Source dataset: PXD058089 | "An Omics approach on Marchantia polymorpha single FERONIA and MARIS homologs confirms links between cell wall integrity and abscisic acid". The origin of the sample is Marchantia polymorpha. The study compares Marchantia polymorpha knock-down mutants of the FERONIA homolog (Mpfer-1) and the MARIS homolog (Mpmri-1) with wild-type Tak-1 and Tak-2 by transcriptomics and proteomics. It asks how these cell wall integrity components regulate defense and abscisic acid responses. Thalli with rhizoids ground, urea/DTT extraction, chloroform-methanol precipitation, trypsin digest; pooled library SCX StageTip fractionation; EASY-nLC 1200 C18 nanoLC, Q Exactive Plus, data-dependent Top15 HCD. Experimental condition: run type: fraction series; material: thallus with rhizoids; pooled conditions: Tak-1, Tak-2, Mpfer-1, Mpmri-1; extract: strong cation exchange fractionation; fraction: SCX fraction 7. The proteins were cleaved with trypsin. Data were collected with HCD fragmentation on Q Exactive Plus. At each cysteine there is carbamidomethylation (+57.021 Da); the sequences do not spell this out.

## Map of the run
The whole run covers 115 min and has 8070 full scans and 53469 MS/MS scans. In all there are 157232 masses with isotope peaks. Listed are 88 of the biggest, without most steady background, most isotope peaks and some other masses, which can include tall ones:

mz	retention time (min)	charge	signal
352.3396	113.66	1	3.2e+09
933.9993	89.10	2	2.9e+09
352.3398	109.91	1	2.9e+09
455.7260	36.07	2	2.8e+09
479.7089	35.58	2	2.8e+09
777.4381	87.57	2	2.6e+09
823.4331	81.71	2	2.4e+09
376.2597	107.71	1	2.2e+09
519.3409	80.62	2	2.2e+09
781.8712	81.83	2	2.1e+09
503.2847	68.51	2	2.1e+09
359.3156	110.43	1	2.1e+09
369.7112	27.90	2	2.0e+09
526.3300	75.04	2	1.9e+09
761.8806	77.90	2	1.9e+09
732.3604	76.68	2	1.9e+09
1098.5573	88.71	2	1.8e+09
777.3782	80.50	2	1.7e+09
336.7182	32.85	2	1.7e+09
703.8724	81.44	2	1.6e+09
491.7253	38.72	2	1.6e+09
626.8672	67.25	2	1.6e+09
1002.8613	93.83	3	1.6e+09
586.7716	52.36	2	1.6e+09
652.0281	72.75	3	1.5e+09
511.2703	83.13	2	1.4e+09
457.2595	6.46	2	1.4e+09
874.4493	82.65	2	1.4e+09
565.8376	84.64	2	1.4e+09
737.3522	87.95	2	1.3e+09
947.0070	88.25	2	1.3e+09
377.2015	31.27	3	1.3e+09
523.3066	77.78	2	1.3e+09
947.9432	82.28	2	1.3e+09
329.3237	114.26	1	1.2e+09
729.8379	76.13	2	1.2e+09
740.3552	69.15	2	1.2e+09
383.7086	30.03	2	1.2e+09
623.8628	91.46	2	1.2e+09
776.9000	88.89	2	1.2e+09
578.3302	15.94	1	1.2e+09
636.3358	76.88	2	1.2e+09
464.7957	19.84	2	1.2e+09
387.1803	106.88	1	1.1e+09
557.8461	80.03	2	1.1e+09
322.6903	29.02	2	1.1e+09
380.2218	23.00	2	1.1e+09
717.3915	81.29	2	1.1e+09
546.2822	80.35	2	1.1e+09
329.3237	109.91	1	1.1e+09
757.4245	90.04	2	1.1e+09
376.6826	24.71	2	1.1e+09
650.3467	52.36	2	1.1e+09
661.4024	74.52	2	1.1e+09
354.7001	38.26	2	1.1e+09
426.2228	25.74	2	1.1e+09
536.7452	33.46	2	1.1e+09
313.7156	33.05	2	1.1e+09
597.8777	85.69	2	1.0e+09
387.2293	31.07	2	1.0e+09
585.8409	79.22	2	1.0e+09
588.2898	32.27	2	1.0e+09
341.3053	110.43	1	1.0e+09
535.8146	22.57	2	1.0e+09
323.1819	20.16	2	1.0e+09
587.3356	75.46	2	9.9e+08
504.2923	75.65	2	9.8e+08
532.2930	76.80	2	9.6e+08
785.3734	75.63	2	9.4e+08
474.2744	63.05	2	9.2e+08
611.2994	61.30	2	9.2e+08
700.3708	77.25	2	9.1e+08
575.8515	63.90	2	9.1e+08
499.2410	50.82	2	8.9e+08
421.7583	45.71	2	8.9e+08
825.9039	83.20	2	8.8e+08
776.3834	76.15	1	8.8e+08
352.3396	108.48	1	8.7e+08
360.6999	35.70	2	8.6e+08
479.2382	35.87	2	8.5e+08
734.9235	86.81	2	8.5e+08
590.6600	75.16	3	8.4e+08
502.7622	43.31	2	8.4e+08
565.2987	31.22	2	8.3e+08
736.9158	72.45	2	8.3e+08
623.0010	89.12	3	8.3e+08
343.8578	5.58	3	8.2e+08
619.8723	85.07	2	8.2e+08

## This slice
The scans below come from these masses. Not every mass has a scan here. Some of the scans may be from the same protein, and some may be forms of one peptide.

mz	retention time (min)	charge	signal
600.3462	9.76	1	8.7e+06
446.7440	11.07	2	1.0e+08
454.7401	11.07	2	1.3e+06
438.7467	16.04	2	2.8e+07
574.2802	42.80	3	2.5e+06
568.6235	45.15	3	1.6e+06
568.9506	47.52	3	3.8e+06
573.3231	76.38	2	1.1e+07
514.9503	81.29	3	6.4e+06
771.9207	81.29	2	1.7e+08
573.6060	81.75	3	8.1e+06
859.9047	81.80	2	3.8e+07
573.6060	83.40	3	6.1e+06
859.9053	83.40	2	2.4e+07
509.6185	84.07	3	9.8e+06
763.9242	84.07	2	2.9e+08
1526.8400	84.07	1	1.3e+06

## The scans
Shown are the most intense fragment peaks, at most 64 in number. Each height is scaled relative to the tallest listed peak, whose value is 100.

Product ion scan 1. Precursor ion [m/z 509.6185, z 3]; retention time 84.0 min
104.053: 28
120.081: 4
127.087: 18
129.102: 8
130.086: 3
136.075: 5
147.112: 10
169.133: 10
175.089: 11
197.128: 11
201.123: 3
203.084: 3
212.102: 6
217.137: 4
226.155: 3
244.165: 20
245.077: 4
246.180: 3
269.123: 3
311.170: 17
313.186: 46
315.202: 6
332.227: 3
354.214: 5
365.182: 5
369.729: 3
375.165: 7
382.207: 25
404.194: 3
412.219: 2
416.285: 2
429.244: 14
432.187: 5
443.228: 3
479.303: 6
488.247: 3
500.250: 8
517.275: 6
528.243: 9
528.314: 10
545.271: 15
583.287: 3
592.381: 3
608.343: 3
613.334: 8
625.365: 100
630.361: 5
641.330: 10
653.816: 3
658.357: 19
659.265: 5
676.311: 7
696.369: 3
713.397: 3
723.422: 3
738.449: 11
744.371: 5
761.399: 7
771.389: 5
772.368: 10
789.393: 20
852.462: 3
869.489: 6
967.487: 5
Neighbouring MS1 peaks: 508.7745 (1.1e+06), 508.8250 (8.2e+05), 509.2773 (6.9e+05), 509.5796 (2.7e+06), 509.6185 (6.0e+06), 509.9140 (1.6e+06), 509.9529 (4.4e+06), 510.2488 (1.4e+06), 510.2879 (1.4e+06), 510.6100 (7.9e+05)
Annotation:
- y1, 147.112
- y2, 244.165
- y3, 315.202
- y4, 429.244
- y5, 528.314
- y6, 625.365
- y6^2+, 313.186
- y7, 738.449
- y7^2+, 369.729
- y8, 869.489
- b4, 382.207
- b5, 545.271
- b6, 658.357
- b7, 789.393
- y1-H2O, 129.102
- y1-NH3, 130.086
- y2-H2O, 226.155
- y4-NH3, 412.219
- y6-NH3, 608.343
- y8-NH3, 852.462
- b4-NH3, 365.182
- b5-NH3, 528.243
- b6-NH3, 641.330
- b7-H2O, 771.389
- b7-NH3, 772.368
- a4, 354.214
- a5, 517.275
- a6, 630.361
- a7, 761.399
- int(PV-CO), 169.133
- int(PV), 197.128
- int(PN), 212.102
- int(GPN), 269.123
- int(PVN), 311.170
- int(PNY), 375.165
- int(GPNY), 432.187
- int(PNYL), 488.247
- imm M, 104.053
- imm Y, 136.075
Candidate sequences:
1) LGPNYLMLPVNAPK: 0.99
From: Catalase (AXG93_3415s1390, A0A176WER9)

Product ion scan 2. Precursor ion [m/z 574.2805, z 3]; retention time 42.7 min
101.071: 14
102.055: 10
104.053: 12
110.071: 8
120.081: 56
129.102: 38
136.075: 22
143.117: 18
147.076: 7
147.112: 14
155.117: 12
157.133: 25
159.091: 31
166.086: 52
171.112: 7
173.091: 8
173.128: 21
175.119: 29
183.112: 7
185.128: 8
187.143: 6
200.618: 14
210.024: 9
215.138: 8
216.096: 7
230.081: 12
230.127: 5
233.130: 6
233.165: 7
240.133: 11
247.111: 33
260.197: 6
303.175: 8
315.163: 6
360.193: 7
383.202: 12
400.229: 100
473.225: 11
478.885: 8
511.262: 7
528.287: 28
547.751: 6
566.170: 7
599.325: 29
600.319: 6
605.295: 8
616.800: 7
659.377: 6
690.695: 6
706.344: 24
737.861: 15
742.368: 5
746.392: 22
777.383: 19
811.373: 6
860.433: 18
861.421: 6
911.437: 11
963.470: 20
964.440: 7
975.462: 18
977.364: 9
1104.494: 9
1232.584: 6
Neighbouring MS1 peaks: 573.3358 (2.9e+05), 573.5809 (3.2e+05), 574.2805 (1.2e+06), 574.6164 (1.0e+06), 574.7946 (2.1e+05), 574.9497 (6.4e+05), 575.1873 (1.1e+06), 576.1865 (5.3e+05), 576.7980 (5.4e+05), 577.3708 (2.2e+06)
Annotation:
- y1, 175.119
- y3, 303.175
- y4, 400.229
- y4^2+, 200.618
- y5, 528.287
- y6, 599.325
- y7, 746.392
- y8, 860.433
- y10, 1104.494
- y11, 1232.584
- y11^2+, 616.800
- y13^2+, 737.861
- y14^2+, 811.373
- b2, 247.111
- b3, 360.193
- y4-NH3, 383.202
- y5-NH3, 511.262
- b2-CH4SO, 183.112
- b8-CH4SO, 911.437
- imm Q, 101.071
- imm E, 102.055
- imm M, 104.053
- imm F, 120.081
Candidate sequences:
1) VM[Oxidation]IEKEN[Deamidated]NFAQPGAR: 0.55
2) VM[Oxidation]IEKENN[Deamidated]FAQPGAR: 0.40
From: Catalase (AXG93_3415s1390, A0A176WER9)

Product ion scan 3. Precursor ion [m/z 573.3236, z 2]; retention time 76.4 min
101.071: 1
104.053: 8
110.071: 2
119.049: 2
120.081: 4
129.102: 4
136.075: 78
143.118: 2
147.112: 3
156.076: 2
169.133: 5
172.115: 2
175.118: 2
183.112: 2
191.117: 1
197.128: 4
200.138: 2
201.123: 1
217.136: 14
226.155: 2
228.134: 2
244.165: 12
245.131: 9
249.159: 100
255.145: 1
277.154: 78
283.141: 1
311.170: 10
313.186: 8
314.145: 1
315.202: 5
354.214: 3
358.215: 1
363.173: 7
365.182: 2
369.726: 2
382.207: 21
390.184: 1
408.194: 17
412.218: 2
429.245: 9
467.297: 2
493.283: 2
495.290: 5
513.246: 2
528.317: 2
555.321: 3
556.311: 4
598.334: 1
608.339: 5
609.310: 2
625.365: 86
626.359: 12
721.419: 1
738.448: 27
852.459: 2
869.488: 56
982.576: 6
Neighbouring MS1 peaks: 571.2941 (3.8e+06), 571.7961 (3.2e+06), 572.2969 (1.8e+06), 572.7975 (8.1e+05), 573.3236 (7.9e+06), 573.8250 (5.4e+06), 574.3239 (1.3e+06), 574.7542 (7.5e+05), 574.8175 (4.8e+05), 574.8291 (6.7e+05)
Against scan 1, the neutral mass is about 381.20 Da lighter. Recurring here: that scan's y3, y4, y5, y6, y6^2+, y7, y7^2+ and y8. Shifted by that mass: scan 1's b6 to 277.154 (b2 here), b7 to 408.194 (b3 here).
Annotation:
- y1, 147.112
- y2, 244.165
- y3, 315.202
- y4, 429.245
- y5, 528.317
- y6, 625.365
- y6^2+, 313.186
- y7, 738.448
- y7^2+, 369.726
- y8, 869.488
- y9, 982.576
- b2, 277.154
- b3, 408.194
- y1-H2O, 129.102
- y2-H2O, 226.155
- y4-NH3, 412.218
- y6-NH3, 608.339
- y7-NH3, 721.419
- y8-NH3, 852.459
- b3-H2O, 390.184
- a2, 249.159
- int(PV-CO), 169.133
- int(PV), 197.128
- int(LM-CO), 217.136
- int(LM), 245.131
- int(NAP), 283.141
- int(PVN), 311.170
- int(LML), 358.215
- int(PVNA), 382.207
- imm M, 104.053
- imm Y, 136.075
Candidate sequences:
1) YLMLPVNAPK: 0.99
From: Catalase (AXG93_3415s1390, A0A176WER9)

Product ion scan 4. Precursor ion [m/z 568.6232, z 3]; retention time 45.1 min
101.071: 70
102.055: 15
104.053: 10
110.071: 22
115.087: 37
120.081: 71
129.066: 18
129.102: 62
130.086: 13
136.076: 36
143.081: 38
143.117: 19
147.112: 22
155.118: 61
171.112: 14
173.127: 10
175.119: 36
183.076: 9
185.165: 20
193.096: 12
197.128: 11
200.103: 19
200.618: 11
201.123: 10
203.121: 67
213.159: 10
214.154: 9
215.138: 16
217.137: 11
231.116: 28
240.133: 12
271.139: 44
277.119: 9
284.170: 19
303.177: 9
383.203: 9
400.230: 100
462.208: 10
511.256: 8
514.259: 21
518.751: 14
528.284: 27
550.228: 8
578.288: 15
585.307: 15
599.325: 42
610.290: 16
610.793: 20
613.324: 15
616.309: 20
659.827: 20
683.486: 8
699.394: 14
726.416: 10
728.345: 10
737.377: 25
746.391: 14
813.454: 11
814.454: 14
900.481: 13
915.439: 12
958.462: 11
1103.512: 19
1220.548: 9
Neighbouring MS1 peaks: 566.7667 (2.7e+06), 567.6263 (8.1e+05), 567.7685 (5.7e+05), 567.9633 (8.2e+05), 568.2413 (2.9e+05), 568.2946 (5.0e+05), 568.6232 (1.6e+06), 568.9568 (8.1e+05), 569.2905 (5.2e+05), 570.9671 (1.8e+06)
Annotation:
- y1, 175.119
- y3, 303.177
- y4, 400.230
- y4^2+, 200.618
- y5, 528.284
- y6, 599.325
- y7, 746.391
- y10, 1103.512
- y11^2+, 616.309
- y13^2+, 737.377
- b2, 231.116
- b8, 958.462
- y4-NH3, 383.203
- y5-NH3, 511.256
- a2, 203.121
- imm Q, 101.071
- imm E, 102.055
- imm M, 104.053
- imm F, 120.081
Candidate sequences:
1) VMIEKENNFAQPGAR: 0.99
From: Catalase (AXG93_3415s1390, A0A176WER9)
Further peaks fit a co-eluting peptide: AAQIVGNM[Oxidation]SSLVTEHK [z=3] - b2 143.081, y1 147.112, b3 271.139, y2 284.170, y4 514.259, y5 613.324, y6 726.416, y8 900.481

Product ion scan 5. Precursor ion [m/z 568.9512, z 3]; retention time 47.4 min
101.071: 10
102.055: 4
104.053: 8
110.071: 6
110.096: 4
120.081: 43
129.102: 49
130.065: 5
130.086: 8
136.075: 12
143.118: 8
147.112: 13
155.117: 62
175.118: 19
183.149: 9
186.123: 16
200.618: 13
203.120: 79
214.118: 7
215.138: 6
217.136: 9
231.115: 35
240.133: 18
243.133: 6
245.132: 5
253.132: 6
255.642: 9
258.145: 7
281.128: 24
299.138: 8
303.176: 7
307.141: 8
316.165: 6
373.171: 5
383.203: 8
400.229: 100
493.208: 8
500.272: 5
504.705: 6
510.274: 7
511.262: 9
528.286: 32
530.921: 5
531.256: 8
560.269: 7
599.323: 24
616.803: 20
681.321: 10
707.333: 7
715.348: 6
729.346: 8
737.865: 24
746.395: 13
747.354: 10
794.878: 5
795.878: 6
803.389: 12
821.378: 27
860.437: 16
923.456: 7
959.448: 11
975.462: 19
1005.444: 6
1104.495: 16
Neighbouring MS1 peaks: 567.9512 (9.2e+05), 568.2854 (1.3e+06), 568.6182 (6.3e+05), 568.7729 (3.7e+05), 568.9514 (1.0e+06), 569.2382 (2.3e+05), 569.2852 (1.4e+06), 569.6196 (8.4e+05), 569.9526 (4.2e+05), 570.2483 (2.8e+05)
Compared with scan 4, this peptide measures about 0.98 Da heavier. Recurring here: scan 4's b2, y1, y3, y4, y4^2+, y5, y6 and y7. Shifted by that mass, divided by the ion's charge: scan 4's b8 to 959.448, y10 to 1104.495, y11^2+ to 616.803, y13^2+ to 737.865.
Annotation:
- y1, 175.118
- y3, 303.176
- y4, 400.229
- y4^2+, 200.618
- y5, 528.286
- y6, 599.323
- y7, 746.395
- y8, 860.437
- y9, 975.462
- y10, 1104.495
- y11^2+, 616.803
- y12^2+, 681.321
- y13^2+, 737.865
- y14^2+, 803.389
- b2, 231.115
- b8, 959.448
- y4-NH3, 383.203
- y5-NH3, 511.262
- y13-NH3^2+, 729.346
- y14-NH3^2+, 794.878
- a2, 203.120
- int(IE-CO), 215.138
- int(MI-CO), 217.136
- int(EK-H2O), 240.133
- int(IE), 243.133
- int(MI), 245.132
- int(EK), 258.145
- int(KEN[Deamidated]), 373.171
- int(IEKE), 500.272
- imm Q, 101.071
- imm E, 102.055
- imm M, 104.053
- imm F, 120.081
Candidate sequences:
1) VMIEKEN[Deamidated]NFAQPGAR: 0.95
2) VMIEKENN[Deamidated]FAQPGAR: 0.05
From: Catalase (AXG93_3415s1390, A0A176WER9)

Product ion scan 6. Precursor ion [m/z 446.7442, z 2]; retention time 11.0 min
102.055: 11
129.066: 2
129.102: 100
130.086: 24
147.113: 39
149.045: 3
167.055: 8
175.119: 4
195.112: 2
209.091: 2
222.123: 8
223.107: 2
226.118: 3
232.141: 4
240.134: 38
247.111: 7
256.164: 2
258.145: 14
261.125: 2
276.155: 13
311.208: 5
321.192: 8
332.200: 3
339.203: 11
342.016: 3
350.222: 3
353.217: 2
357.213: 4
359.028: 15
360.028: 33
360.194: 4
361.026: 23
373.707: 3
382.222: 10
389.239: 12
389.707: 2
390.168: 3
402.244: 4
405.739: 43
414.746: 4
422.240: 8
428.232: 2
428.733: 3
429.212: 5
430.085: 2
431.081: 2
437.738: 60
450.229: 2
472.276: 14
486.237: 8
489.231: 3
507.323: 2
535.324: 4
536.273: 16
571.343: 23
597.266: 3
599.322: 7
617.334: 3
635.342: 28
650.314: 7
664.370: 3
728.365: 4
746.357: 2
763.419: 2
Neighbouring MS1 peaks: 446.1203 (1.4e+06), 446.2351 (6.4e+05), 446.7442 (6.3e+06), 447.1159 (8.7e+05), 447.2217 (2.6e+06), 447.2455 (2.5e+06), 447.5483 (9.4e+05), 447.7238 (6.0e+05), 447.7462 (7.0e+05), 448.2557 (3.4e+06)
Annotation:
- y1, 147.113
- y2, 276.155
- y3, 389.239
- y4, 536.273
- y5, 635.342
- y6^2+, 382.222
- b2, 258.145
- b3, 357.213
- b5, 617.334
- y1-H2O, 129.102
- y1-NH3, 130.086
- y4-CH4SO, 472.276
- y5-CH4SO, 571.343
- y6-CH4SO^2+, 350.222
- y6-NH3^2+, 373.707
- b2-H2O, 240.134
- b3-H2O, 339.203
- b4-H2O, 486.237
- b5-H2O, 599.322
- b6-H2O, 728.365
- a1, 102.055
- precursor-CH4SO^2+, 414.746
- precursor-H2O^2+, 437.738
- int(VM[Oxidation]), 247.111
- int(M[Oxidation]I), 261.125
- int(VM[Oxidation]I), 360.194
- int(M[Oxidation]IE), 390.168
Candidate sequences:
1) EKVM[Oxidation]IEK: 0.50
2) EKVM[Oxidation]LEK: 0.50
From: Catalase (AXG93_3415s1390, A0A176WER9)

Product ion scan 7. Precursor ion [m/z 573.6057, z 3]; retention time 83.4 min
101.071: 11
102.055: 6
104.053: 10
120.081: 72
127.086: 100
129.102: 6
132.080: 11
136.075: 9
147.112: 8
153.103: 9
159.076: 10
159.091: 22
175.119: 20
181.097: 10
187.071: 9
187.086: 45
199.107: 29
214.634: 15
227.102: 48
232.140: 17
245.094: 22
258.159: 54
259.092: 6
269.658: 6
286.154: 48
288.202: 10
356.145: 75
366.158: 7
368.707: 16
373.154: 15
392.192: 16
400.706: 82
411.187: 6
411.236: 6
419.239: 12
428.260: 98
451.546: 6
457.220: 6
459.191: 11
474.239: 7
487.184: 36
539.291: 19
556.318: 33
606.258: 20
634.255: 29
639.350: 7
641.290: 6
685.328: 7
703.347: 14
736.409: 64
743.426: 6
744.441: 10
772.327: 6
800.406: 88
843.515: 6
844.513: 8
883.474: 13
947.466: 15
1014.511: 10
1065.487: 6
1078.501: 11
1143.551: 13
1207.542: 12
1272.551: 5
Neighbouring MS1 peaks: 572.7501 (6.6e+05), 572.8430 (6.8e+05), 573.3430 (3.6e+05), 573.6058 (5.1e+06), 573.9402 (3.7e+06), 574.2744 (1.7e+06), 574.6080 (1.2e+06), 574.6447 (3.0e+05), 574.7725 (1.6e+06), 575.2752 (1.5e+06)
Annotation:
- y1, 175.119
- y2, 232.140
- y4, 428.260
- y4^2+, 214.634
- y5, 556.318
- y6, 703.347
- y7, 800.406
- y7^2+, 400.706
- y8, 947.466
- y8^2+, 474.239
- b2, 286.154
- b5, 641.290
- b6, 772.327
- y4-NH3, 411.236
- y5-NH3, 539.291
- y6-CH4SO, 639.350
- y7-CH4SO, 736.409
- y7-CH4SO^2+, 368.707
- y7-NH3^2+, 392.192
- y8-CH4SO, 883.474
- y9-CH4SO, 1014.511
- y10-CH4SO, 1143.551
- a2, 258.159
- int(PE-CO), 199.107
- int(PE), 227.102
- int(PM[Oxidation]), 245.094
- int(EE), 259.092
- int(PEE), 356.145
- int(PM[Oxidation]Q), 373.154
- int(PEEM), 487.184
- int(PEEMF), 634.255
- imm Q, 101.071
- imm E, 102.055
- imm M, 104.053
- imm F, 120.081
- imm W, 159.091
Candidate sequences:
1) VWPEEMFPM[Oxidation]QPVGR: 0.99
From: Catalase (AXG93_3415s1390, A0A176WER9)

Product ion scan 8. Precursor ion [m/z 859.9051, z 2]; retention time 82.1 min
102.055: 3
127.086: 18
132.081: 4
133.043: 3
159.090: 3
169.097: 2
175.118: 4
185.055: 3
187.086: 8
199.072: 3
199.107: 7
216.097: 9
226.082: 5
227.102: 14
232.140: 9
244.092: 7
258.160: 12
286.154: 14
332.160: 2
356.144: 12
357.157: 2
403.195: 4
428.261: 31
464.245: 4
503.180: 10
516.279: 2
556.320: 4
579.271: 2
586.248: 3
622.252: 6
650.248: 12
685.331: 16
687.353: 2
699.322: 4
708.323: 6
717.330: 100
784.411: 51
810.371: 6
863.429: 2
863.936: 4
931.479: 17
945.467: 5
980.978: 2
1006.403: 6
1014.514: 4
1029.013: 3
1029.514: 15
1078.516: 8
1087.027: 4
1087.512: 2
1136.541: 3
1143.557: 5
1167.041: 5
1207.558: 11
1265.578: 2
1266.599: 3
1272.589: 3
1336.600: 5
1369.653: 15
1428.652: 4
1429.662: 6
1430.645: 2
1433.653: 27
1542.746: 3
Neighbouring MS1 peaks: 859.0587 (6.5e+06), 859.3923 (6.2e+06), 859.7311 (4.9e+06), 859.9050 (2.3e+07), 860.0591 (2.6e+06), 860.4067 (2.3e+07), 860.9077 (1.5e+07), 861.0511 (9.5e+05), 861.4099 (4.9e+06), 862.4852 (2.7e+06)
The same neutral mass as scan 7, at another charge. A modification may sit on another residue here, which would move the fragments between the two sites. Shared peaks include that scan's b2, y1, y2, y4 and y5.
Annotation:
- y1, 175.118
- y2, 232.140
- y4, 428.261
- y5, 556.320
- y6, 687.353
- y7, 784.411
- y8, 931.479
- y9, 1078.516
- y10, 1207.558
- y11, 1336.600
- y12, 1433.653
- y12^2+, 717.330
- y13^2+, 810.371
- b2, 286.154
- y9-CH4SO, 1014.514
- y10-CH4SO, 1143.557
- y12-CH4SO, 1369.653
- y12-CH4SO^2+, 685.331
- y12-H2O^2+, 708.323
- a2, 258.160
- int(PE-CO), 199.107
- int(PE), 227.102
- int(PEE), 356.144
- int(PMQ), 357.157
- int(PEEM[Oxidation]), 503.180
- int(PEEM[Oxidation]F), 650.248
- imm E, 102.055
- imm W, 159.090
Candidate sequences:
1) VWPEEM[Oxidation]FPMQPVGR: 0.99
From: Catalase (AXG93_3415s1390, A0A176WER9)

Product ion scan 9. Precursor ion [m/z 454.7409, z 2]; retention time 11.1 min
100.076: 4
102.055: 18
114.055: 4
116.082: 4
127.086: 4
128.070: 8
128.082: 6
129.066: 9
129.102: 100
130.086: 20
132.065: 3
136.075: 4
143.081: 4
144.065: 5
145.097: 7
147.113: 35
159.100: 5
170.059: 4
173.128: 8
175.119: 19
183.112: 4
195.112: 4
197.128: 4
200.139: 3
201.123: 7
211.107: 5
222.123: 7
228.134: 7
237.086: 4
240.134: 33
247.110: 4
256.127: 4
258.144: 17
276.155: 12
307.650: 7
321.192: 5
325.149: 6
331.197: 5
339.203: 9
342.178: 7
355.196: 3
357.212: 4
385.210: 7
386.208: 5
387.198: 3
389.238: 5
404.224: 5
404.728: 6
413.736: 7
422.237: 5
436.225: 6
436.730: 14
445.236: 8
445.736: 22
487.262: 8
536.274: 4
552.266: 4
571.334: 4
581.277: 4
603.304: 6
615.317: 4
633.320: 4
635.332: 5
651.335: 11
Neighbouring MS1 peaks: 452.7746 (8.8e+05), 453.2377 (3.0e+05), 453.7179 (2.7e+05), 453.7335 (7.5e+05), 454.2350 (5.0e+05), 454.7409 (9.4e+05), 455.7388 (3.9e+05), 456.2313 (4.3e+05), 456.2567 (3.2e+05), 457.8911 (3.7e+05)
Annotation:
- y1, 147.113
- y2, 276.155
- y3, 389.238
- y4, 552.266
- y5, 651.335
- b2, 258.144
- b3, 357.212
- b5, 633.320
- y1-H2O, 129.102
- y1-NH3, 130.086
- b2-H2O, 240.134
- b3-H2O, 339.203
- b5-H2O, 615.317
- a1, 102.055
- precursor-H2O^2+, 445.736
Candidate sequences:
1) EKVM[Dioxidation]IEK: 0.90
From: Catalase (AXG93_3415s1390, A0A176WER9)

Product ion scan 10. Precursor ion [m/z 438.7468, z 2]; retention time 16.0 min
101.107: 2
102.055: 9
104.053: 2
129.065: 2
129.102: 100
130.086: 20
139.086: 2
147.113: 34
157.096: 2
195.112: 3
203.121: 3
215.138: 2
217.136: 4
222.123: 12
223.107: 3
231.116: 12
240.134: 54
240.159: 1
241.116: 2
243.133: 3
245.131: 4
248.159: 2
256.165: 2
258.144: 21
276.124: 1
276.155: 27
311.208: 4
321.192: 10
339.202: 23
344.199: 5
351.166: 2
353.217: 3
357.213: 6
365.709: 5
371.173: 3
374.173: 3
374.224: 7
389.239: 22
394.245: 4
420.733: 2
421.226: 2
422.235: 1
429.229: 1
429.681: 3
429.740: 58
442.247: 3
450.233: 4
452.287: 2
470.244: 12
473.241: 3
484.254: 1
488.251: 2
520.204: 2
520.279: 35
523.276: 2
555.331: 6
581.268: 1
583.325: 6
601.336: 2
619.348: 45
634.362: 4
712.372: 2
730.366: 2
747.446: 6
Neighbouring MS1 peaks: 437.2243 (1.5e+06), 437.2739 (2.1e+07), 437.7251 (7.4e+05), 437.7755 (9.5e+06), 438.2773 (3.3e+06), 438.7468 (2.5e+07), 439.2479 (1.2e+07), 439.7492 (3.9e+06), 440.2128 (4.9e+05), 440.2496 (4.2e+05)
Annotation:
- y1, 147.113
- y2, 276.155
- y3, 389.239
- y4, 520.279
- y5, 619.348
- y6, 747.446
- y6^2+, 374.224
- b2, 258.144
- b3, 357.213
- b4, 488.251
- b5, 601.336
- y1-H2O, 129.102
- y1-NH3, 130.086
- y6-NH3^2+, 365.709
- b2-H2O, 240.134
- b2-NH3, 241.116
- b3-H2O, 339.202
- b4-H2O, 470.244
- b5-H2O, 583.325
- b6-H2O, 712.372
- a1, 102.055
- precursor-H2O^2+, 429.740
- int(VM-CO), 203.121
- int(IE-CO), 215.138
- int(MI-CO), 217.136
- int(VM), 231.116
- int(IE), 243.133
- int(MI), 245.131
- int(VMI), 344.199
- int(MIE), 374.173
- int(VMIE), 473.241
- imm K, 101.107
- imm M, 104.053
Candidate sequences:
1) EKVMIEK: 0.50
2) EKVMLEK: 0.50
From: Catalase (AXG93_3415s1390, A0A176WER9)

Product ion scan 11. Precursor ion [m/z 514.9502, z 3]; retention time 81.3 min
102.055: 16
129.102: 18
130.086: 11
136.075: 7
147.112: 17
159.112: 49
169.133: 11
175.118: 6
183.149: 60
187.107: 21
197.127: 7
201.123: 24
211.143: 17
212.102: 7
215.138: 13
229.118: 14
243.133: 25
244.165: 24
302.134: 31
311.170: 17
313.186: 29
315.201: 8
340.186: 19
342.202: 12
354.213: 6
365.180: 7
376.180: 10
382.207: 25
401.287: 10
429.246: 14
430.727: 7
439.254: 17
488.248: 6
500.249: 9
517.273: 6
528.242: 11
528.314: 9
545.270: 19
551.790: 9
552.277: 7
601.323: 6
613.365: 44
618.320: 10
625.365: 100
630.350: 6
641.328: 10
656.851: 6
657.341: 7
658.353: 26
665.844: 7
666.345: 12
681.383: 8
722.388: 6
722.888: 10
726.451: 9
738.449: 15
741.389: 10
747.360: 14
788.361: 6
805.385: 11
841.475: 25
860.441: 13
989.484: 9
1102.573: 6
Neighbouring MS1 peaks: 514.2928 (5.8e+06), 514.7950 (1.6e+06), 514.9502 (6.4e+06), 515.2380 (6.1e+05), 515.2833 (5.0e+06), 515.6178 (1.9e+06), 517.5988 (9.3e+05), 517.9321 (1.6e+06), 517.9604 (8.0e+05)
Against scan 1, the neutral mass is about 16.00 Da heavier. The peaks in common include that scan's y1, y2, y3, y4, y5, y6, y6^2+ and y7. Moved by the same mass: scan 1's b7 to 805.385.
Annotation:
- y1, 147.112
- y2, 244.165
- y3, 315.201
- y4, 429.246
- y5, 528.314
- y6, 625.365
- y6^2+, 313.186
- y7, 738.449
- b4, 382.207
- b5, 545.270
- b6, 658.353
- b7, 805.385
- y1-H2O, 129.102
- y1-NH3, 130.086
- b4-NH3, 365.180
- b5-NH3, 528.242
- b6-NH3, 641.328
- b7-CH4SO, 741.389
- b7-NH3, 788.361
- a4, 354.213
- a5, 517.273
- int(PVN), 311.170
- int(PNYL), 488.248
- imm Y, 136.075
Candidate sequences:
1) LGPNYLM[Oxidation]LPVNAPK: 0.98
From: Catalase (AXG93_3415s1390, A0A176WER9)
Further peaks fit a co-eluting peptide: SVDIPDILR [z=2] - y1 175.118, b2 187.107, b3 302.134, y3 401.287, y5 613.365, y6 726.451, y7 841.475

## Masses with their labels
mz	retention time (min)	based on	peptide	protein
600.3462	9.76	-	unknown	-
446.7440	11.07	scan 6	EKVM[Oxidation]IEK (I or L uncertain)	Catalase (A0A176WER9)
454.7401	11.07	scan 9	EKVM[Dioxidation]IEK	Catalase (A0A176WER9)
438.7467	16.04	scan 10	EKVMIEK (I or L uncertain)	Catalase (A0A176WER9)
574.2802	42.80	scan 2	VM[Oxidation]IEKEN[Deamidated]NFAQPGAR (site uncertain)	Catalase (A0A176WER9)
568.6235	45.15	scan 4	VMIEKENNFAQPGAR	Catalase (A0A176WER9)
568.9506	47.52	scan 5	VMIEKEN[Deamidated]NFAQPGAR (site uncertain)	Catalase (A0A176WER9)
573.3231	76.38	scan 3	YLMLPVNAPK	Catalase (A0A176WER9)
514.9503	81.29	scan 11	LGPNYLM[Oxidation]LPVNAPK	Catalase (A0A176WER9)
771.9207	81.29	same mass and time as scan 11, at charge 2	LGPNYLM[Oxidation]LPVNAPK	Catalase (A0A176WER9)
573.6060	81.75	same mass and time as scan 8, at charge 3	VWPEEM[Oxidation]FPMQPVGR	Catalase (A0A176WER9)
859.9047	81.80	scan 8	VWPEEM[Oxidation]FPMQPVGR	Catalase (A0A176WER9)
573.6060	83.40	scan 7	VWPEEMFPM[Oxidation]QPVGR	Catalase (A0A176WER9)
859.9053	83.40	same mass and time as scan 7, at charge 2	VWPEEMFPM[Oxidation]QPVGR	Catalase (A0A176WER9)
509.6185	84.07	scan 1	LGPNYLMLPVNAPK	Catalase (A0A176WER9)
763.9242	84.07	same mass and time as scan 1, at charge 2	LGPNYLMLPVNAPK	Catalase (A0A176WER9)
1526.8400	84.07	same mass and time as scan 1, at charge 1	LGPNYLMLPVNAPK	Catalase (A0A176WER9)

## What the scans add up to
- Scans 1, 2, 3, 4, 5, 6, 7, 8, 9, 10 and 11: 5 peptides of Catalase (AXG93_3415s1390, A0A176WER9). These scans cover residues 357-370, 421-434 and 483-499 of its 557 residues.